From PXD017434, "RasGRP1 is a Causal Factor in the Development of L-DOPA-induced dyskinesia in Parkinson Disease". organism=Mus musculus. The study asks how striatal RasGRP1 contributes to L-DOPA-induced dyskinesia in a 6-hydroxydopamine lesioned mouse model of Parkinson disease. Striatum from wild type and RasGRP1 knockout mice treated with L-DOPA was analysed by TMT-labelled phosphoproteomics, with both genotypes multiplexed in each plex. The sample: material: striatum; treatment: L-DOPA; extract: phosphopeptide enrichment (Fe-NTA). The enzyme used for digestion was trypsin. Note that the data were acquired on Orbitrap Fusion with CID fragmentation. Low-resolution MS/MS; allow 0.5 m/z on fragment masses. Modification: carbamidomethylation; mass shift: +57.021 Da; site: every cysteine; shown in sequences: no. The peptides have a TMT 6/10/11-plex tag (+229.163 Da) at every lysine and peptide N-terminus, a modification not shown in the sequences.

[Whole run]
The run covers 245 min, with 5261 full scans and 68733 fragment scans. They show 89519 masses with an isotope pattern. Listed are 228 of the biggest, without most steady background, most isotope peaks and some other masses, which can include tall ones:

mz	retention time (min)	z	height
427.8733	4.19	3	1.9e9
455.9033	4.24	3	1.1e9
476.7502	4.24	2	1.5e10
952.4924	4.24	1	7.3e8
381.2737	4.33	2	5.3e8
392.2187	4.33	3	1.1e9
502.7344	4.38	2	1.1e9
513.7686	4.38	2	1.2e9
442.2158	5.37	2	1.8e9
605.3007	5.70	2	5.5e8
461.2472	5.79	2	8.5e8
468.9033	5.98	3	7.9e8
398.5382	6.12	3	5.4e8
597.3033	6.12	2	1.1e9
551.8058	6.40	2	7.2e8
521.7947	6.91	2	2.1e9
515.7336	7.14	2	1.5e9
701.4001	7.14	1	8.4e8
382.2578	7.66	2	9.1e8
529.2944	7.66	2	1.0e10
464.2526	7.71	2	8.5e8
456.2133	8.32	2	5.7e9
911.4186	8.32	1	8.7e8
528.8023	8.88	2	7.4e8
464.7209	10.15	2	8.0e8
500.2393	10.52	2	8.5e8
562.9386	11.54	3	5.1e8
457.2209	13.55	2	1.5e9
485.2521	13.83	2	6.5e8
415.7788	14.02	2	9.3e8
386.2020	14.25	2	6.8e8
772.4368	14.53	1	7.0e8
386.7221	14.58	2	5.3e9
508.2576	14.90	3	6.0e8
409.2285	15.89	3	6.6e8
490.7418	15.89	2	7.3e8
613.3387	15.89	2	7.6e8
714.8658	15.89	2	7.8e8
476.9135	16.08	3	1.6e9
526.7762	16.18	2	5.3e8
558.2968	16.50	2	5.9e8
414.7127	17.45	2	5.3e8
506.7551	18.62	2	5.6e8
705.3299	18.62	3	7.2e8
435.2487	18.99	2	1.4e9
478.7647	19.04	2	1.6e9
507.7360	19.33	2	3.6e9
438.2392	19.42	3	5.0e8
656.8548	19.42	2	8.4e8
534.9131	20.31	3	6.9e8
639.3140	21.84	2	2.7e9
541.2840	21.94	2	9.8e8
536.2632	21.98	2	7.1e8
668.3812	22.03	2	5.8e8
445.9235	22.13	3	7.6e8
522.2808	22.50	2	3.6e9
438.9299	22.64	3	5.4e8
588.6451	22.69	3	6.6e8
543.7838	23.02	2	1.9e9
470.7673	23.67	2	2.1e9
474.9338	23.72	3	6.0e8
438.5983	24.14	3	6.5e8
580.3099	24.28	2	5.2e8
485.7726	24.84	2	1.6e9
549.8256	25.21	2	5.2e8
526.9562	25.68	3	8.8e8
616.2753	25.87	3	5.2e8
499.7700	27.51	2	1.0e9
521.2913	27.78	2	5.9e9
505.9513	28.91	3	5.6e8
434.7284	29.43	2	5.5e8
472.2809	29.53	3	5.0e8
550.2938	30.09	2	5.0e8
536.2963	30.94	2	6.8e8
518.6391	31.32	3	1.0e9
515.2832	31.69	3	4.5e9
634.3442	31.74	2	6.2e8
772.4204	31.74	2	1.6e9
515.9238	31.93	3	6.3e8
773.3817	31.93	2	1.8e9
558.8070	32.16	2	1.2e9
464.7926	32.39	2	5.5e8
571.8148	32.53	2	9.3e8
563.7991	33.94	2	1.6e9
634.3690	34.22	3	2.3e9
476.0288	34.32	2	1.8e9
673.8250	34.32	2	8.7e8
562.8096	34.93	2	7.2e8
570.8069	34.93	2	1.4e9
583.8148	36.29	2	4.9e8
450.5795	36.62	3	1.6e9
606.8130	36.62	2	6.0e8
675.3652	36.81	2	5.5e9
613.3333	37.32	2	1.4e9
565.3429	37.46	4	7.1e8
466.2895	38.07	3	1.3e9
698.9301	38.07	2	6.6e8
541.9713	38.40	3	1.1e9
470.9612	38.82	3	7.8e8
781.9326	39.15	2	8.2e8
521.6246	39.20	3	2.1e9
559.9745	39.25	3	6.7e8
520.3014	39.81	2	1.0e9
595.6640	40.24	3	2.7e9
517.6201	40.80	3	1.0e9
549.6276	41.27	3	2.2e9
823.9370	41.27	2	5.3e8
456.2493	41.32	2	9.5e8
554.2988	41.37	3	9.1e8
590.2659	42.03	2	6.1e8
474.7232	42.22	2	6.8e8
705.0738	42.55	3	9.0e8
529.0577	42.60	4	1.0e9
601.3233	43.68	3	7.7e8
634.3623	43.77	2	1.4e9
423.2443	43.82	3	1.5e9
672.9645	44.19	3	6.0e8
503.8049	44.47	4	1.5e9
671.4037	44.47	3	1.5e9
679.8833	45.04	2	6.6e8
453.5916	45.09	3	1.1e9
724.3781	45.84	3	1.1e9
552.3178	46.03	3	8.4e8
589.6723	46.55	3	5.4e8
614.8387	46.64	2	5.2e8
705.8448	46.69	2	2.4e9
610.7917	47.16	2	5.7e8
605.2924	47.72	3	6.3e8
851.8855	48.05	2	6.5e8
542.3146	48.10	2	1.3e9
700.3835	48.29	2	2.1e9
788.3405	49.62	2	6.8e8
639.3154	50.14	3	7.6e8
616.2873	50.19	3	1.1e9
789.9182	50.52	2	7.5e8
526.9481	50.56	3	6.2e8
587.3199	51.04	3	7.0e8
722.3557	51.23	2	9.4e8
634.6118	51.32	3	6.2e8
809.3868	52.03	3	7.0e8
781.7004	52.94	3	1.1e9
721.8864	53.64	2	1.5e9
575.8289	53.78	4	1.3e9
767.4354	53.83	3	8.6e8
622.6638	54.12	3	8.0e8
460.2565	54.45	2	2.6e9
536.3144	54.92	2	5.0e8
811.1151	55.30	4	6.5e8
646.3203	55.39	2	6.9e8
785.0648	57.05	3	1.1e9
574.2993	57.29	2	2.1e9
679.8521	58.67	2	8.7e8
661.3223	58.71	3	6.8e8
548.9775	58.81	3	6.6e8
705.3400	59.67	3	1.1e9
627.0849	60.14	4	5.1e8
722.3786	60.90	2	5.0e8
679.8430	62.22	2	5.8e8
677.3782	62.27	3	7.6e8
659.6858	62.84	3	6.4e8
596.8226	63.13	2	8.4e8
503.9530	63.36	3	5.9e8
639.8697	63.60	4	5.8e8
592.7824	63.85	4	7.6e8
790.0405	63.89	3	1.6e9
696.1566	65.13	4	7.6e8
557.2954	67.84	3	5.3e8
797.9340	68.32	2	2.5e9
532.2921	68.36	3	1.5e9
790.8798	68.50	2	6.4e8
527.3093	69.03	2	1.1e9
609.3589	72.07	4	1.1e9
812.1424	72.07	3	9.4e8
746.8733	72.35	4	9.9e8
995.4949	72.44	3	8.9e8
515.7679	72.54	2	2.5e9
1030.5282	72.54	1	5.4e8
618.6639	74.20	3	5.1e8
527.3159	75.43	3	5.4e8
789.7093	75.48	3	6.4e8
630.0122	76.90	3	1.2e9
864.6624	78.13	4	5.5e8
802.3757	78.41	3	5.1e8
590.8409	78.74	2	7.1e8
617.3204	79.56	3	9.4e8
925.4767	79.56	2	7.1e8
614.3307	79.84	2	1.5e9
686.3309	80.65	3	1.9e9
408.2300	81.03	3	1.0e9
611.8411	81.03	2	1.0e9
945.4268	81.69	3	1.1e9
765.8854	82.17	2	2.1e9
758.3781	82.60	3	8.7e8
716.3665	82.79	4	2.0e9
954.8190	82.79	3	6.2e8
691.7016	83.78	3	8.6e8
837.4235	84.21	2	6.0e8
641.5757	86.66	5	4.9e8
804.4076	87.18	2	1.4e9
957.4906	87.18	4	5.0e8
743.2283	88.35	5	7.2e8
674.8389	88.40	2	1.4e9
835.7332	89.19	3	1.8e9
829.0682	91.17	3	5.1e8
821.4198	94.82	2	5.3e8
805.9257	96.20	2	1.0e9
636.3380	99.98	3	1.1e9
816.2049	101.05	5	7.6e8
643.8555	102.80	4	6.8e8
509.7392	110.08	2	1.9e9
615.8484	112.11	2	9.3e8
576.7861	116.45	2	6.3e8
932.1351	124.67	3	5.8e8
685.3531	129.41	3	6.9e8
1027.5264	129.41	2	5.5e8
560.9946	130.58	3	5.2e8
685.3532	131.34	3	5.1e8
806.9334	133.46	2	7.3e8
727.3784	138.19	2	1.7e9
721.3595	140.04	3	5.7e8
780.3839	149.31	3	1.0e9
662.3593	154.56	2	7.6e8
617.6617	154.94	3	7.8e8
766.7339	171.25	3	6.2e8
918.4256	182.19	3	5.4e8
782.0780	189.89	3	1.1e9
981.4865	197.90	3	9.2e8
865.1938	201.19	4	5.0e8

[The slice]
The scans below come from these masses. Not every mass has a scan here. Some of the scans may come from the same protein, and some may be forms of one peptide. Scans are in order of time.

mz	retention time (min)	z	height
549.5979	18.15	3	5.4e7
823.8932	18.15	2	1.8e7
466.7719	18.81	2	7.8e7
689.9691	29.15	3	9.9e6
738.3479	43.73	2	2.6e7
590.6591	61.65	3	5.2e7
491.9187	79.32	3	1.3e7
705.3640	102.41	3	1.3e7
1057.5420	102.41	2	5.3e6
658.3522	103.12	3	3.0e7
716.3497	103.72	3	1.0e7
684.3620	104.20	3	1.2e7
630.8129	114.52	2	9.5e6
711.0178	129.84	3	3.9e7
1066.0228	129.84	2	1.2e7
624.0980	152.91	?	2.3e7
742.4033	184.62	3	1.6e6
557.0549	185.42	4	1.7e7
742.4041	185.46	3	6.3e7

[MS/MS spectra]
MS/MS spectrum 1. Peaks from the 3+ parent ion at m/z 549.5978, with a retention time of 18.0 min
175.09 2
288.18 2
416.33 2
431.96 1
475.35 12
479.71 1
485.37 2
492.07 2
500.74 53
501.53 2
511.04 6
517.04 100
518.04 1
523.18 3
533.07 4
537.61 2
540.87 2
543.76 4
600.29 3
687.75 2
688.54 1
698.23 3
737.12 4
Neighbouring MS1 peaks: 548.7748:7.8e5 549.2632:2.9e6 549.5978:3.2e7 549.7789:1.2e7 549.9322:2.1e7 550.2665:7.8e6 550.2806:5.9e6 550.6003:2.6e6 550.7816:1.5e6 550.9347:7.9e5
What it could be:
- ADS[Phospho]DSSQKDR - near certain, 98%
Fragment assignments: 475.35 = y6^2+, 533.07 = y7^2+, 698.23 = b4, 500.74 = b7^2+, 737.12 = b9^2+, 600.29 = b4-98, 517.04 = precursor-98^3+, 543.76 = precursor-18^3+

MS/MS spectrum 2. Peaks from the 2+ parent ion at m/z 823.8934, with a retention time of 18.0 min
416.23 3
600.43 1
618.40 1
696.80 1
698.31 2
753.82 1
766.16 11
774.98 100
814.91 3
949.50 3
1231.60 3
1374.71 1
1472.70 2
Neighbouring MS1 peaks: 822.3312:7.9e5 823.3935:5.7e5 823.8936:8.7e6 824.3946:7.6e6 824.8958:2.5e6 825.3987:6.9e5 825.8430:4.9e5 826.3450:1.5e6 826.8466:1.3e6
What it could be:
- ADS[Phospho]DSSQKDR - likely, 80%
Fragment assignments: 949.50 = y6, 1231.60 = y8, 416.23 = b2, 698.31 = b4, 1472.70 = b9, 600.43 = b4-98, 1374.71 = b9-98, 774.98 = precursor-98^2+, 814.91 = precursor-18^2+

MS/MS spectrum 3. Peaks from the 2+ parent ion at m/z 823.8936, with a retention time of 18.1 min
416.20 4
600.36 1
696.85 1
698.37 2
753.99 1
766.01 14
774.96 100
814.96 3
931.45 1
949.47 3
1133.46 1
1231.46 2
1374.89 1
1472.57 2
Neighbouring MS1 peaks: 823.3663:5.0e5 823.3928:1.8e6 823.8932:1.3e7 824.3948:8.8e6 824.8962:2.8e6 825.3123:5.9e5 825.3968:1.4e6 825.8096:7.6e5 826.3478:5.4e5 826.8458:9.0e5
What it could be:
- ADS[Phospho]DSSQKDR - very likely, 85%
Fragment assignments: 949.47 = y6, 1231.46 = y8, 416.20 = b2, 1472.57 = b9, 931.45 = y6-18, 1133.46 = y8-98, 600.36 = b4-98, 774.96 = precursor-98^2+, 814.96 = precursor-18^2+

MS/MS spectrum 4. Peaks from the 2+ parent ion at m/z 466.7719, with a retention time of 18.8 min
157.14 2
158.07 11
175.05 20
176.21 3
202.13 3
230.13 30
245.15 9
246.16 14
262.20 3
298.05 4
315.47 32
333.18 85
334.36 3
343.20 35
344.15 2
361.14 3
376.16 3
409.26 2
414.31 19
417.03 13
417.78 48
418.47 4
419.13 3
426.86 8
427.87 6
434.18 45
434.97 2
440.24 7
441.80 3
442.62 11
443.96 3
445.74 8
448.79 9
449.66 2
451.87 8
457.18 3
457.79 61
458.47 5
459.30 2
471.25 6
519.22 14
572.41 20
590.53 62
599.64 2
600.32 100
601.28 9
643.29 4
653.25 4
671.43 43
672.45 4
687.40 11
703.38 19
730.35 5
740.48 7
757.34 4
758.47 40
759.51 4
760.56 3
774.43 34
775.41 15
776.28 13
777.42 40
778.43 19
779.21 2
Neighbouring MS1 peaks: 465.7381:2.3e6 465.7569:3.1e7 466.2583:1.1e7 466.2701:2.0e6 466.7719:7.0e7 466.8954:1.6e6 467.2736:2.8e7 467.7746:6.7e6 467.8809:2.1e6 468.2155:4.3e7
What it could be:
- IAGEASR - very likely, 85%
Fragment assignments: 175.05 = y1, 262.20 = y2, 333.18 = y3, 519.22 = y5, 343.20 = b1, 414.31 = b2, 471.25 = b3, 600.32 = b4, 671.43 = b5, 758.47 = b6, 157.14 = y1-18, 158.07 = y1-17, 245.15 = y2-17, 740.48 = b6-18, 457.79 = precursor-18^2+, 601.28 = b4 isotope, 672.45 = b5 isotope, 759.51 = b6 isotope

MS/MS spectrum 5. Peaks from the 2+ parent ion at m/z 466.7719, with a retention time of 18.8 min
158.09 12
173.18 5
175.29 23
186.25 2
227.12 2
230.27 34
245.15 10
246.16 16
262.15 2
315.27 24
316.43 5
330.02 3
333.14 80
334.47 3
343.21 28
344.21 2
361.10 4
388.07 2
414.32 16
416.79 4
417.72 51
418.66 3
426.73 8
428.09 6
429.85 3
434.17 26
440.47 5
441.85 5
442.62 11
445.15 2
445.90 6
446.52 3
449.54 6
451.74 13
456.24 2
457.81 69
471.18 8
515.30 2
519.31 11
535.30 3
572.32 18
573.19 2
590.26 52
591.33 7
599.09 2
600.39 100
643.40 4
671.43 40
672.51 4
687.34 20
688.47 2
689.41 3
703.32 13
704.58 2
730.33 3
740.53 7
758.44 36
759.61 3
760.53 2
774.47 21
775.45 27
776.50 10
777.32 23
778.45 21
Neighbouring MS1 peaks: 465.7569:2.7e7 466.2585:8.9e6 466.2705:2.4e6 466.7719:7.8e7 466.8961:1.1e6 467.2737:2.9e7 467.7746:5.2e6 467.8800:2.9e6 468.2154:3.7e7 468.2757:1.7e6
The same precursor as scan 4 and at about the same time. Shared peaks include scan 4's b2, b4, b5, b6, y1, y2, y3 and y5.
What it could be:
- IAGEASR - very likely, 90%
Fragment assignments: 175.29 = y1, 262.15 = y2, 333.14 = y3, 519.31 = y5, 590.26 = y6, 343.21 = b1, 414.32 = b2, 600.39 = b4, 671.43 = b5, 758.44 = b6, 158.09 = y1-17, 245.15 = y2-17, 572.32 = y6-18, 740.53 = b6-18, 315.27 = a1, 643.40 = a5, 457.81 = precursor-18^2+, 591.33 = y6 isotope, 672.51 = b5 isotope, 759.61 = b6 isotope

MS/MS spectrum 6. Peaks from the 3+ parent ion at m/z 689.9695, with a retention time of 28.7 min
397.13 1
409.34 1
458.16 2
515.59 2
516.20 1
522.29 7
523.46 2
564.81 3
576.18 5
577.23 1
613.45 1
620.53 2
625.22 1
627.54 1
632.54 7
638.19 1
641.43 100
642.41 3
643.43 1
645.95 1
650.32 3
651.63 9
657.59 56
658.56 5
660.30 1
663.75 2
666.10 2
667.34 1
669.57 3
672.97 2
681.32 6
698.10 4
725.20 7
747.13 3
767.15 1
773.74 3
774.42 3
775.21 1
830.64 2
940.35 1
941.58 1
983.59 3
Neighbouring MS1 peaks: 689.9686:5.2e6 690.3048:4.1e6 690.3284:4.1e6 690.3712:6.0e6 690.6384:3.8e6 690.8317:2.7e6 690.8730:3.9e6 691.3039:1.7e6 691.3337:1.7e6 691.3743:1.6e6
What it could be:
- GSSDGRGS[Phospho]DSESDLPHR - very likely, 90%
Fragment assignments: 522.29 = y4, 747.13 = y13^2+, 576.18 = b4, 564.81 = b9^2+, 773.74 = b13^2+, 669.57 = y12-98^2+, 698.10 = y13-98^2+, 458.16 = b8-98^2+, 725.20 = b13-98^2+, 657.59 = precursor-98^3+, 523.46 = y4 isotope, 577.23 = b4 isotope

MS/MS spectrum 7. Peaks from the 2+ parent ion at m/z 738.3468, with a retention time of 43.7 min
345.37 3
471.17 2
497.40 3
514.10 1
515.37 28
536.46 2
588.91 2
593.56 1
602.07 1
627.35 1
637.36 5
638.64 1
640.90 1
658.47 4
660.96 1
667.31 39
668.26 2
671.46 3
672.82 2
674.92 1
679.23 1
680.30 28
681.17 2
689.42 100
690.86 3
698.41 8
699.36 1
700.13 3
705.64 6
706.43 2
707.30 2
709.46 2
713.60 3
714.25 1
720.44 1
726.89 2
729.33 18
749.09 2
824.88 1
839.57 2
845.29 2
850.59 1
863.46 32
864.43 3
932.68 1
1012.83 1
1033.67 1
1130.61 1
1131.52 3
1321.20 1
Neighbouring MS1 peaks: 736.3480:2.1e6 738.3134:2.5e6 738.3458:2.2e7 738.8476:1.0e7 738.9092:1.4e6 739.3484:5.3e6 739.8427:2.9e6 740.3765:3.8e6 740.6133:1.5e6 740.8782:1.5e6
What it could be:
- DTS[Phospho]PETCK - toss-up, 50%
- DT[Phospho]SPETCK - long shot, 35%
The fragments leave the site open.
Fragment assignments for the first candidate: 536.46 = y2, 637.36 = y3, 863.46 = y5, 1131.52 = y7, 345.37 = b1, 839.57 = b5, 1033.67 = y7-98, 515.37 = b3-98, 689.42 = precursor-98^2+, 729.33 = precursor-18^2+, 864.43 = y5 isotope

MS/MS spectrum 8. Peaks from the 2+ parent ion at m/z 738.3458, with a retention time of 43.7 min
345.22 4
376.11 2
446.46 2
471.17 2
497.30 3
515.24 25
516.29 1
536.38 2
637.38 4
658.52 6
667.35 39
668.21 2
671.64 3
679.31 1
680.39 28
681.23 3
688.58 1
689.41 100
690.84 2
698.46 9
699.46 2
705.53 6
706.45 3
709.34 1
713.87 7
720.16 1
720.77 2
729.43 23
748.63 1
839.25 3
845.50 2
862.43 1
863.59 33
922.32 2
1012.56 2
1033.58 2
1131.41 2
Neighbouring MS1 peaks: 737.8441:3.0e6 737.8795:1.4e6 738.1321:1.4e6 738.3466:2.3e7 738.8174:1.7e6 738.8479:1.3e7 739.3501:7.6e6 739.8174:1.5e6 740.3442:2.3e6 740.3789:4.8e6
What it could be:
- DTS[Phospho]PETCK - very likely, 85%
- DT[Phospho]SPETCK - long shot, 15%
The fragments leave the site open.
Fragment assignments for the first candidate: 536.38 = y2, 637.38 = y3, 863.59 = y5, 345.22 = b1, 839.25 = b5, 1033.58 = y7-98, 515.24 = b3-98, 689.41 = precursor-98^2+, 729.43 = precursor-18^2+, 516.29 = b3-98 isotope

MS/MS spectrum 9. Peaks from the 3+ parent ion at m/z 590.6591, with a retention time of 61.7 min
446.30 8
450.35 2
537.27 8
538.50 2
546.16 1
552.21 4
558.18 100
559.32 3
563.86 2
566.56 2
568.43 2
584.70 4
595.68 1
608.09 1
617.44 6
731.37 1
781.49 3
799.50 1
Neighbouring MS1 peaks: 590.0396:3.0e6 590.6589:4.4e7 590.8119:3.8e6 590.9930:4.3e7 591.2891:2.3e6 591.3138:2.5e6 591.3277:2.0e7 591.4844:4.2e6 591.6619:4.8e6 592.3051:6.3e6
What it could be:
- VALAAGS[Phospho]PTRPPPAR - likely, 80%
- VALAAGSPT[Phospho]RPPPAR - long shot, 10%
The fragments leave the site open.
Fragment assignments for the first candidate: 537.27 = y5, 446.30 = y8^2+, 781.49 = b7-98, 568.43 = b10-98^2+, 558.18 = precursor-98^3+

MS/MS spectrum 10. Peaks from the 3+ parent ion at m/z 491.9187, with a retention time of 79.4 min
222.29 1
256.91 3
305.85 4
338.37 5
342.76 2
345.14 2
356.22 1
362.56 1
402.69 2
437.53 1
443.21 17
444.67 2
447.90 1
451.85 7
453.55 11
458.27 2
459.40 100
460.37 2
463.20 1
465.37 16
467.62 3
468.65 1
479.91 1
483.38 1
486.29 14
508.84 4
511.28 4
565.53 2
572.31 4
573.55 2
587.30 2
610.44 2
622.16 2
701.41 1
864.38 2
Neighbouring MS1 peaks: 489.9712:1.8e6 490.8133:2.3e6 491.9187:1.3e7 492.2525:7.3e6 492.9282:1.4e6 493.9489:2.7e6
What it could be:
- GRS[Phospho]YENLLGR - near certain, 99%
Fragment assignments: 458.27 = y4, 572.31 = y5, 864.38 = y7, 443.21 = b2, 305.85 = b3^2+, 451.85 = b5^2+, 508.84 = b6^2+, 256.91 = b3-98^2+, 338.37 = b4-98^2+, 402.69 = b5-98^2+, 459.40 = precursor-98^3+, 486.29 = precursor-18^3+

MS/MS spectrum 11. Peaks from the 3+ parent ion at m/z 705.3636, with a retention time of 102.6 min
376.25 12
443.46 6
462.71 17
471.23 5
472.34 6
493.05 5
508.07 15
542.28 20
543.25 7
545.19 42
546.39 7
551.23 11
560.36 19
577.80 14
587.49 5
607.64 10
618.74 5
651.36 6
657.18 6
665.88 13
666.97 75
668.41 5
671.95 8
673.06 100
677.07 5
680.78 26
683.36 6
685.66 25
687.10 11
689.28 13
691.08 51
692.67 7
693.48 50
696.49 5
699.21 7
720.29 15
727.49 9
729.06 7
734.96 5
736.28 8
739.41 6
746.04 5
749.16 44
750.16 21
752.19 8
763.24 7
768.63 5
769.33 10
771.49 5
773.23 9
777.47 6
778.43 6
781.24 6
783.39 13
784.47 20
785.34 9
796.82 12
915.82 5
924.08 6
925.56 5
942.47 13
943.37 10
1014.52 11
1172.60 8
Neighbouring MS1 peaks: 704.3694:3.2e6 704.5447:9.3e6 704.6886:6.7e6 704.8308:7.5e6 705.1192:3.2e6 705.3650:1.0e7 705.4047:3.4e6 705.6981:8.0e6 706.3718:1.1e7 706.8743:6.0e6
What it could be:
- TSVPESIASAGTGS[Phospho]PSK - near certain, 98%
Fragment assignments: 376.25 = y1, 560.36 = y3, 727.49 = y4, 784.47 = y5, 942.47 = y7, 1014.52 = b8, 508.07 = b8^2+, 1172.60 = b10, 665.88 = b12^2+, 925.56 = b7-18, 729.06 = b14-98^2+, 777.47 = b15-98^2+, 551.23 = b9^2+ or y9^2+, 673.06 = precursor-98^3+, 785.34 = y5 isotope, 943.37 = y7 isotope

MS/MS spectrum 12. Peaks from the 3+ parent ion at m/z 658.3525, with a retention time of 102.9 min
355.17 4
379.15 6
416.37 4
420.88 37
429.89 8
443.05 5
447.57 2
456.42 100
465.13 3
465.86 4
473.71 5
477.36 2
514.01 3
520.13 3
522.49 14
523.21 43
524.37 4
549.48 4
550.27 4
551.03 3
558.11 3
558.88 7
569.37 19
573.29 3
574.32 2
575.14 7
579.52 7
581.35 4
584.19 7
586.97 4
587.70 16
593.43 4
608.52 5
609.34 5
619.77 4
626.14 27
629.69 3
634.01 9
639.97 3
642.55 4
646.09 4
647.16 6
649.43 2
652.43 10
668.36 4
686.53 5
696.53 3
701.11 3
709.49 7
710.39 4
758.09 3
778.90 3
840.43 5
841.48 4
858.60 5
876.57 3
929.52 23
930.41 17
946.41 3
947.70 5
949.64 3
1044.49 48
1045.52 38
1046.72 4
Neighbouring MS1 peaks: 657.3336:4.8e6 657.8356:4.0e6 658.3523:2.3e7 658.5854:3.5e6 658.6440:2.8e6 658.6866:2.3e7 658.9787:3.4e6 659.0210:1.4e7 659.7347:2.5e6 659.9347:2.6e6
What it could be:
- ASQGLATAPAS[Phospho]PPVLQR - near certain, 99%
Fragment assignments: 416.37 = y3, 709.49 = y6, 876.57 = y7, 1044.49 = y9, 523.21 = y9^2+, 573.29 = b4, 686.53 = b5, 858.60 = b7, 929.52 = b8, 456.42 = b8-18^2+, 626.14 = precursor-98^3+, 710.39 = y6 isotope, 930.41 = b8 isotope, 1045.52 = y9 isotope

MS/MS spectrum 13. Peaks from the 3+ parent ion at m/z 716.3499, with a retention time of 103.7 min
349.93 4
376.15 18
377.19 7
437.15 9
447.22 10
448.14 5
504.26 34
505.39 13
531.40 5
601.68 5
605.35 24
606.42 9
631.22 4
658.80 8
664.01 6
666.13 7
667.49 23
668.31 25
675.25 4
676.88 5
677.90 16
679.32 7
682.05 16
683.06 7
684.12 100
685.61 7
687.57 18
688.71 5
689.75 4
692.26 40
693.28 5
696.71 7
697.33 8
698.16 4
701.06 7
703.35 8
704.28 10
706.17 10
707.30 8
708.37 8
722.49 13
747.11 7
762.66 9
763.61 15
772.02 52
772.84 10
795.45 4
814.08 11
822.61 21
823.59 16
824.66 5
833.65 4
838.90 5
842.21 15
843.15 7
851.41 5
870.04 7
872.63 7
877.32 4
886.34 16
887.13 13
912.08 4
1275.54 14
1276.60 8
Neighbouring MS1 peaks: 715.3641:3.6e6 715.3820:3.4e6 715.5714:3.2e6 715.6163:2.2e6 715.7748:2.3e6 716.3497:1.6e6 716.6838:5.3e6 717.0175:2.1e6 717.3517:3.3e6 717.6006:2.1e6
What it could be:
- M[Oxidation]SESLDT[Phospho]ADPAVTGAK - toss-up, 55%
- M[Oxidation]SES[Phospho]LDTADPAVTGAK - long shot, 25%
- M[Oxidation]S[Phospho]ESLDTADPAVTGAK - long shot, 20%
The fragments leave the site open.
Fragment assignments for the first candidate: 376.15 = y1, 447.22 = y2, 504.26 = y3, 605.35 = y4, 704.28 = y5, 377.19 = b1, 1275.54 = b9, 722.49 = b11^2+, 772.02 = b12^2+, 822.61 = b13^2+, 762.66 = b12-18^2+, 677.90 = y11^2+ or b10-18^2+, 886.34 = b15^2+ or y15^2+, 684.12 = precursor-98^3+, 505.39 = y3 isotope, 606.42 = y4 isotope, 1276.60 = b9 isotope

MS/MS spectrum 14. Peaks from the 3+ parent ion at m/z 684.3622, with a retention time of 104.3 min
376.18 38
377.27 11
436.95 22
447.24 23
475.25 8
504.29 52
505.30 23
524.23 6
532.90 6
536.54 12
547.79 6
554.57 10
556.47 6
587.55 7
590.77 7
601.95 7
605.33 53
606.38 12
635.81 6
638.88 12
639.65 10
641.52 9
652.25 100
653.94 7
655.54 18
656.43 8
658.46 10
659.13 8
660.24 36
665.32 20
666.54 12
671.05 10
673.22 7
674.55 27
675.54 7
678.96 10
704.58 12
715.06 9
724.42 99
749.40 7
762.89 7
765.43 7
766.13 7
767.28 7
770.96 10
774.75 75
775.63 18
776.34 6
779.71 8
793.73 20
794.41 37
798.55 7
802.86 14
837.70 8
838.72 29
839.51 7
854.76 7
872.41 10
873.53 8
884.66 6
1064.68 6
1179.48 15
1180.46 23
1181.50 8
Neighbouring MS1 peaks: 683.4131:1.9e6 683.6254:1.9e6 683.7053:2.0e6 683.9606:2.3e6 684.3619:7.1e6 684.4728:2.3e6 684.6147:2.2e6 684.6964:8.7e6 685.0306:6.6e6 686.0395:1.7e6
What it could be:
- MSESLDTADPAVTGAK - near certain, 99%
Fragment assignments: 376.18 = y1, 447.24 = y2, 504.29 = y3, 605.33 = y4, 872.41 = y7, 436.95 = y7^2+, 532.90 = b8^2+, 1179.48 = b9, 638.88 = b10^2+, 674.55 = b11^2+, 774.75 = b13^2+, 838.72 = b15^2+, 665.32 = b11-18^2+, 765.43 = b13-18^2+, 749.40 = a5, 802.86 = b14^2+ or y14^2+, 377.27 = y1 isotope, 505.30 = y3 isotope, 606.38 = y4 isotope

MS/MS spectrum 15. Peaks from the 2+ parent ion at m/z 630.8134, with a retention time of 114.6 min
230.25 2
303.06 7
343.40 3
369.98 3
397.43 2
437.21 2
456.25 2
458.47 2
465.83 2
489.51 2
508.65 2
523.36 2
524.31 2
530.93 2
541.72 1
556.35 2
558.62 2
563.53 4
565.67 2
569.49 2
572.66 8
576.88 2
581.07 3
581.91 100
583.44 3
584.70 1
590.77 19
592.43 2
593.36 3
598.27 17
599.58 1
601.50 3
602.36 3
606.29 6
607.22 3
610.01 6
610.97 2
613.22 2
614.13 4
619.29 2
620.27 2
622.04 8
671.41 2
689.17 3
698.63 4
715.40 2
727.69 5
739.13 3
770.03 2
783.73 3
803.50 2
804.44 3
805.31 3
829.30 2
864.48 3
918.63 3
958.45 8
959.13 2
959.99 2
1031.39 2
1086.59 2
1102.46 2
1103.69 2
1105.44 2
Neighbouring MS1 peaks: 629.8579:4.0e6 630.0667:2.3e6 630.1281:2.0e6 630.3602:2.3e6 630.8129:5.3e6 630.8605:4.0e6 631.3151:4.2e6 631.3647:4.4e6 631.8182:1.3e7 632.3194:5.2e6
What it could be:
- S[Phospho]YENLLGR - toss-up, 60%
- SY[Phospho]ENLLGR - long shot, 25%
The fragments leave the site open.
Fragment assignments for the first candidate: 458.47 = y4, 864.48 = y7, 689.17 = b3, 581.91 = precursor-98^2+, 622.04 = precursor-18^2+

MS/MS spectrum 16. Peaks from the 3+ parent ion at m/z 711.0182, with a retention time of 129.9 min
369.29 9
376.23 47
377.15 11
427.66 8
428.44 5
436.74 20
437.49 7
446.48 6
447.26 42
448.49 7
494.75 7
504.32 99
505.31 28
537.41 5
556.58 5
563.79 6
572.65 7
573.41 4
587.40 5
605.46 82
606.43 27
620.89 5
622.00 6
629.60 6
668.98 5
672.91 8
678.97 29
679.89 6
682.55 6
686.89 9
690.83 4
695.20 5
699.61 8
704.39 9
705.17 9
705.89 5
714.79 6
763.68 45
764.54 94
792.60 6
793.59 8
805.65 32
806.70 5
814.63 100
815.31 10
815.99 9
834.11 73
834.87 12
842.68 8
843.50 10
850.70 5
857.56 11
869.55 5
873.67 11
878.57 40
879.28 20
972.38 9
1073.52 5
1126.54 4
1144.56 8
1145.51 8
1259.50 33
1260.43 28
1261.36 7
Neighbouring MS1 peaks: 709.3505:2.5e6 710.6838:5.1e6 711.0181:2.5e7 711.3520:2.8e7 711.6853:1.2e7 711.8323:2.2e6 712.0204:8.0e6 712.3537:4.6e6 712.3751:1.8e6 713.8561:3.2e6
Against scan 14, this peptide measures about 79.97 Da heavier. The peaks in common include scan 14's y1, y2, y3, y4 and y7^2+. Moved by the same mass, divided by the ion's charge: scan 14's b8^2+ to 572.65, b9 to 1259.50, b10^2+ to 678.97, b13^2+ to 814.63, b15^2+ to 878.57.
What it could be:
- MSES[Phospho]LDTADPAVTGAK - toss-up, 55%
- MS[Phospho]ESLDTADPAVTGAK - toss-up, 40%
The fragments leave the site open.
Fragment assignments for the first candidate: 376.23 = y1, 447.26 = y2, 504.32 = y3, 605.46 = y4, 704.39 = y5, 436.74 = y7^2+, 972.38 = b6, 1073.52 = b7, 1144.56 = b8, 572.65 = b8^2+, 1259.50 = b9, 678.97 = b10^2+, 763.68 = b12^2+, 814.63 = b13^2+, 878.57 = b15^2+, 587.40 = y4-18, 793.59 = y14-98^2+, 1126.54 = b8-18, 563.79 = b8-18^2+, 805.65 = b13-18^2+, 869.55 = b15-18^2+, 842.68 = y14^2+ or b14^2+, 377.15 = y1 isotope, 505.31 = y3 isotope, 606.43 = y4 isotope, 1260.43 = b9 isotope

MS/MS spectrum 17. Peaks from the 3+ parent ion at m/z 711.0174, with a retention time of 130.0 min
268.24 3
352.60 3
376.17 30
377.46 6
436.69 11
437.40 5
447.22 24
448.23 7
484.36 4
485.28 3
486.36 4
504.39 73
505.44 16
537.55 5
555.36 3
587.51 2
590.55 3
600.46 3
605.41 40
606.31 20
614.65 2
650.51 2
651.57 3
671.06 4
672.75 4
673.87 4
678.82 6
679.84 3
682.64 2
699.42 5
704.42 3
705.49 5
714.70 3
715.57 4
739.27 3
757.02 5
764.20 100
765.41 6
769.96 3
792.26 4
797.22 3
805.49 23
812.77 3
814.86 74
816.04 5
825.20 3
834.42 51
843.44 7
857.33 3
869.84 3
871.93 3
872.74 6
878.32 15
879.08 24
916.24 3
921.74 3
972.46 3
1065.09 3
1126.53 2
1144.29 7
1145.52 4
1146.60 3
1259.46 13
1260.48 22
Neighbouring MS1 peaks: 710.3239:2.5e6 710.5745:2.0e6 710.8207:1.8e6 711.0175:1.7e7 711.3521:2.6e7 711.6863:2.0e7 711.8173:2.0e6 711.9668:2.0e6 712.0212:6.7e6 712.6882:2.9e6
Against scan 14, the neutral mass is about 79.97 Da heavier. Recurring here: scan 14's y1, y2, y3, y4 and y7^2+. Shifted by that mass, divided by the ion's charge: that scan's b9 to 1259.46, b15^2+ to 878.32.
What it could be:
- MSES[Phospho]LDTADPAVTGAK - very likely, 85%
- MS[Phospho]ESLDTADPAVTGAK - long shot, 10%
The fragments leave the site open.
Fragment assignments for the first candidate: 376.17 = y1, 447.22 = y2, 504.39 = y3, 605.41 = y4, 704.42 = y5, 436.69 = y7^2+, 857.33 = b5, 972.46 = b6, 1259.46 = b9, 764.20 = b12^2+, 878.32 = b15^2+, 805.49 = b13-18^2+, 505.44 = y3 isotope, 606.31 = y4 isotope

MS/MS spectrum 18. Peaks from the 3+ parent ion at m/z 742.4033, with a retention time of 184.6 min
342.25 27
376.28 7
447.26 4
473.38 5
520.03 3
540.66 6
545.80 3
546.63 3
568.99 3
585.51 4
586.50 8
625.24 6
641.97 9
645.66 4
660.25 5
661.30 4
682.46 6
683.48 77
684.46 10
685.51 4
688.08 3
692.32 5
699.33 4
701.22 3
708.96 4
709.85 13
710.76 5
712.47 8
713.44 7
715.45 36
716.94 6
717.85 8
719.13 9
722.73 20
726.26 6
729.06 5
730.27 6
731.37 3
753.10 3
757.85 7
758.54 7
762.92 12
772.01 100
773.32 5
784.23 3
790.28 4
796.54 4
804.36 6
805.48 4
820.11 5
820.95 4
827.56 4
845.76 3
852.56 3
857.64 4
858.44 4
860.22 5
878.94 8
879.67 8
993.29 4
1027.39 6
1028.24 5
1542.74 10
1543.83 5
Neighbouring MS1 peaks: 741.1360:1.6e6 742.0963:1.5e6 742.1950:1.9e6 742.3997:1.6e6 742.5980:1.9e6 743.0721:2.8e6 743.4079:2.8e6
What it could be:
- RDSLDLAS[Phospho]DFLPPIK - very likely, 90%
Fragment assignments: 376.28 = y1, 586.50 = y3, 683.48 = y4, 796.54 = y5, 641.97 = b9^2+, 715.45 = b10^2+, 1542.74 = b11, 772.01 = b11^2+, 722.73 = b11-98^2+, 473.38 = a2, 342.25 = y4^2+ or b4-18^2+, 762.92 = y11^2+ or b11-18^2+, 709.85 = precursor-98^3+, 684.46 = y4 isotope, 1543.83 = b11 isotope

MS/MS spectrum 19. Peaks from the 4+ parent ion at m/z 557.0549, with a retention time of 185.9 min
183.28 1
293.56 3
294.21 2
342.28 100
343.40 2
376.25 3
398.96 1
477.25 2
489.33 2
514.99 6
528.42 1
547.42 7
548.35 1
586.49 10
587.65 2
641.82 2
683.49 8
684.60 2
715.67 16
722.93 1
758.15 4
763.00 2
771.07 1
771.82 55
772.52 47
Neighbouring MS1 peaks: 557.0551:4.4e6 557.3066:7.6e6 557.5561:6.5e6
Same neutral mass as scan 18, in a different charge state. Recurring here: that scan's b9^2+, b10^2+, b11^2+, y1, y3 and y4.
What it could be:
- RDSLDLAS[Phospho]DFLPPIK - very likely, 95%
Fragment assignments: 376.25 = y1, 489.33 = y2, 586.49 = y3, 293.56 = y3^2+, 683.49 = y4, 342.28 = y4^2+, 641.82 = b9^2+, 715.67 = b10^2+, 771.82 = b11^2+, 587.65 = y3 isotope, 684.60 = y4 isotope

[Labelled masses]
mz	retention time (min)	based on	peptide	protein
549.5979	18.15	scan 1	ADS[Phospho]DSSQKDR	Arhgef2
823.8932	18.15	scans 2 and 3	ADS[Phospho]DSSQKDR	Arhgef2
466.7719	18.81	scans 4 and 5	IAGEASR	H2bc4 (or a close relative)
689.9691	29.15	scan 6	GSSDGRGS[Phospho]DSESDLPHR	Limch1
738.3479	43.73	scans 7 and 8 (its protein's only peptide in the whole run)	DTS[Phospho]PETCK (site uncertain)	Dhx57 (rests on one peptide)
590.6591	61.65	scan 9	VALAAGS[Phospho]PTRPPPAR (site uncertain)	Ajm1
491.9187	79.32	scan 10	GRS[Phospho]YENLLGR	Ajm1
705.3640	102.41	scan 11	TSVPESIASAGTGS[Phospho]PSK	Limch1
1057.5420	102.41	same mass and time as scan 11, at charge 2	TSVPESIASAGTGS[Phospho]PSK	Limch1
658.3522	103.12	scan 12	ASQGLATAPAS[Phospho]PPVLQR	Ajm1
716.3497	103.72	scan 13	M[Oxidation]SESLDT[Phospho]ADPAVTGAK (site uncertain)	Rab3a
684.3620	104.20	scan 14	MSESLDTADPAVTGAK	Rab3a
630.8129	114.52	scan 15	S[Phospho]YENLLGR (site uncertain)	Ajm1
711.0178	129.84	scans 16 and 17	MSES[Phospho]LDTADPAVTGAK (site uncertain)	Rab3a
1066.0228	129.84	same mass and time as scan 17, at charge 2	MSES[Phospho]LDTADPAVTGAK (site uncertain)	Rab3a
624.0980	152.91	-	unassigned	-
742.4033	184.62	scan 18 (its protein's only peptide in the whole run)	RDSLDLAS[Phospho]DFLPPIK	Aqp4 (rests on one peptide)
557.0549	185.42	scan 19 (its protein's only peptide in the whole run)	RDSLDLAS[Phospho]DFLPPIK	Aqp4 (rests on one peptide)
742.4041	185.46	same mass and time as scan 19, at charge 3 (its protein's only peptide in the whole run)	RDSLDLAS[Phospho]DFLPPIK	Aqp4 (rests on one peptide)

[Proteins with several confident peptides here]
- Scans 6 and 11: 2 peptides of LIM and calponin homology domains-containing protein 1 (Limch1, Q3UH68). These scans cover residues 224-240 and 510-526 of its 1057 residues.
- Scans 9, 10, 12 and 15: 4 peptides of Apical junction component 1 homolog (Ajm1, A2AJA9). These scans cover residues 99-115, 466-475 and 848-862 of its 974 residues.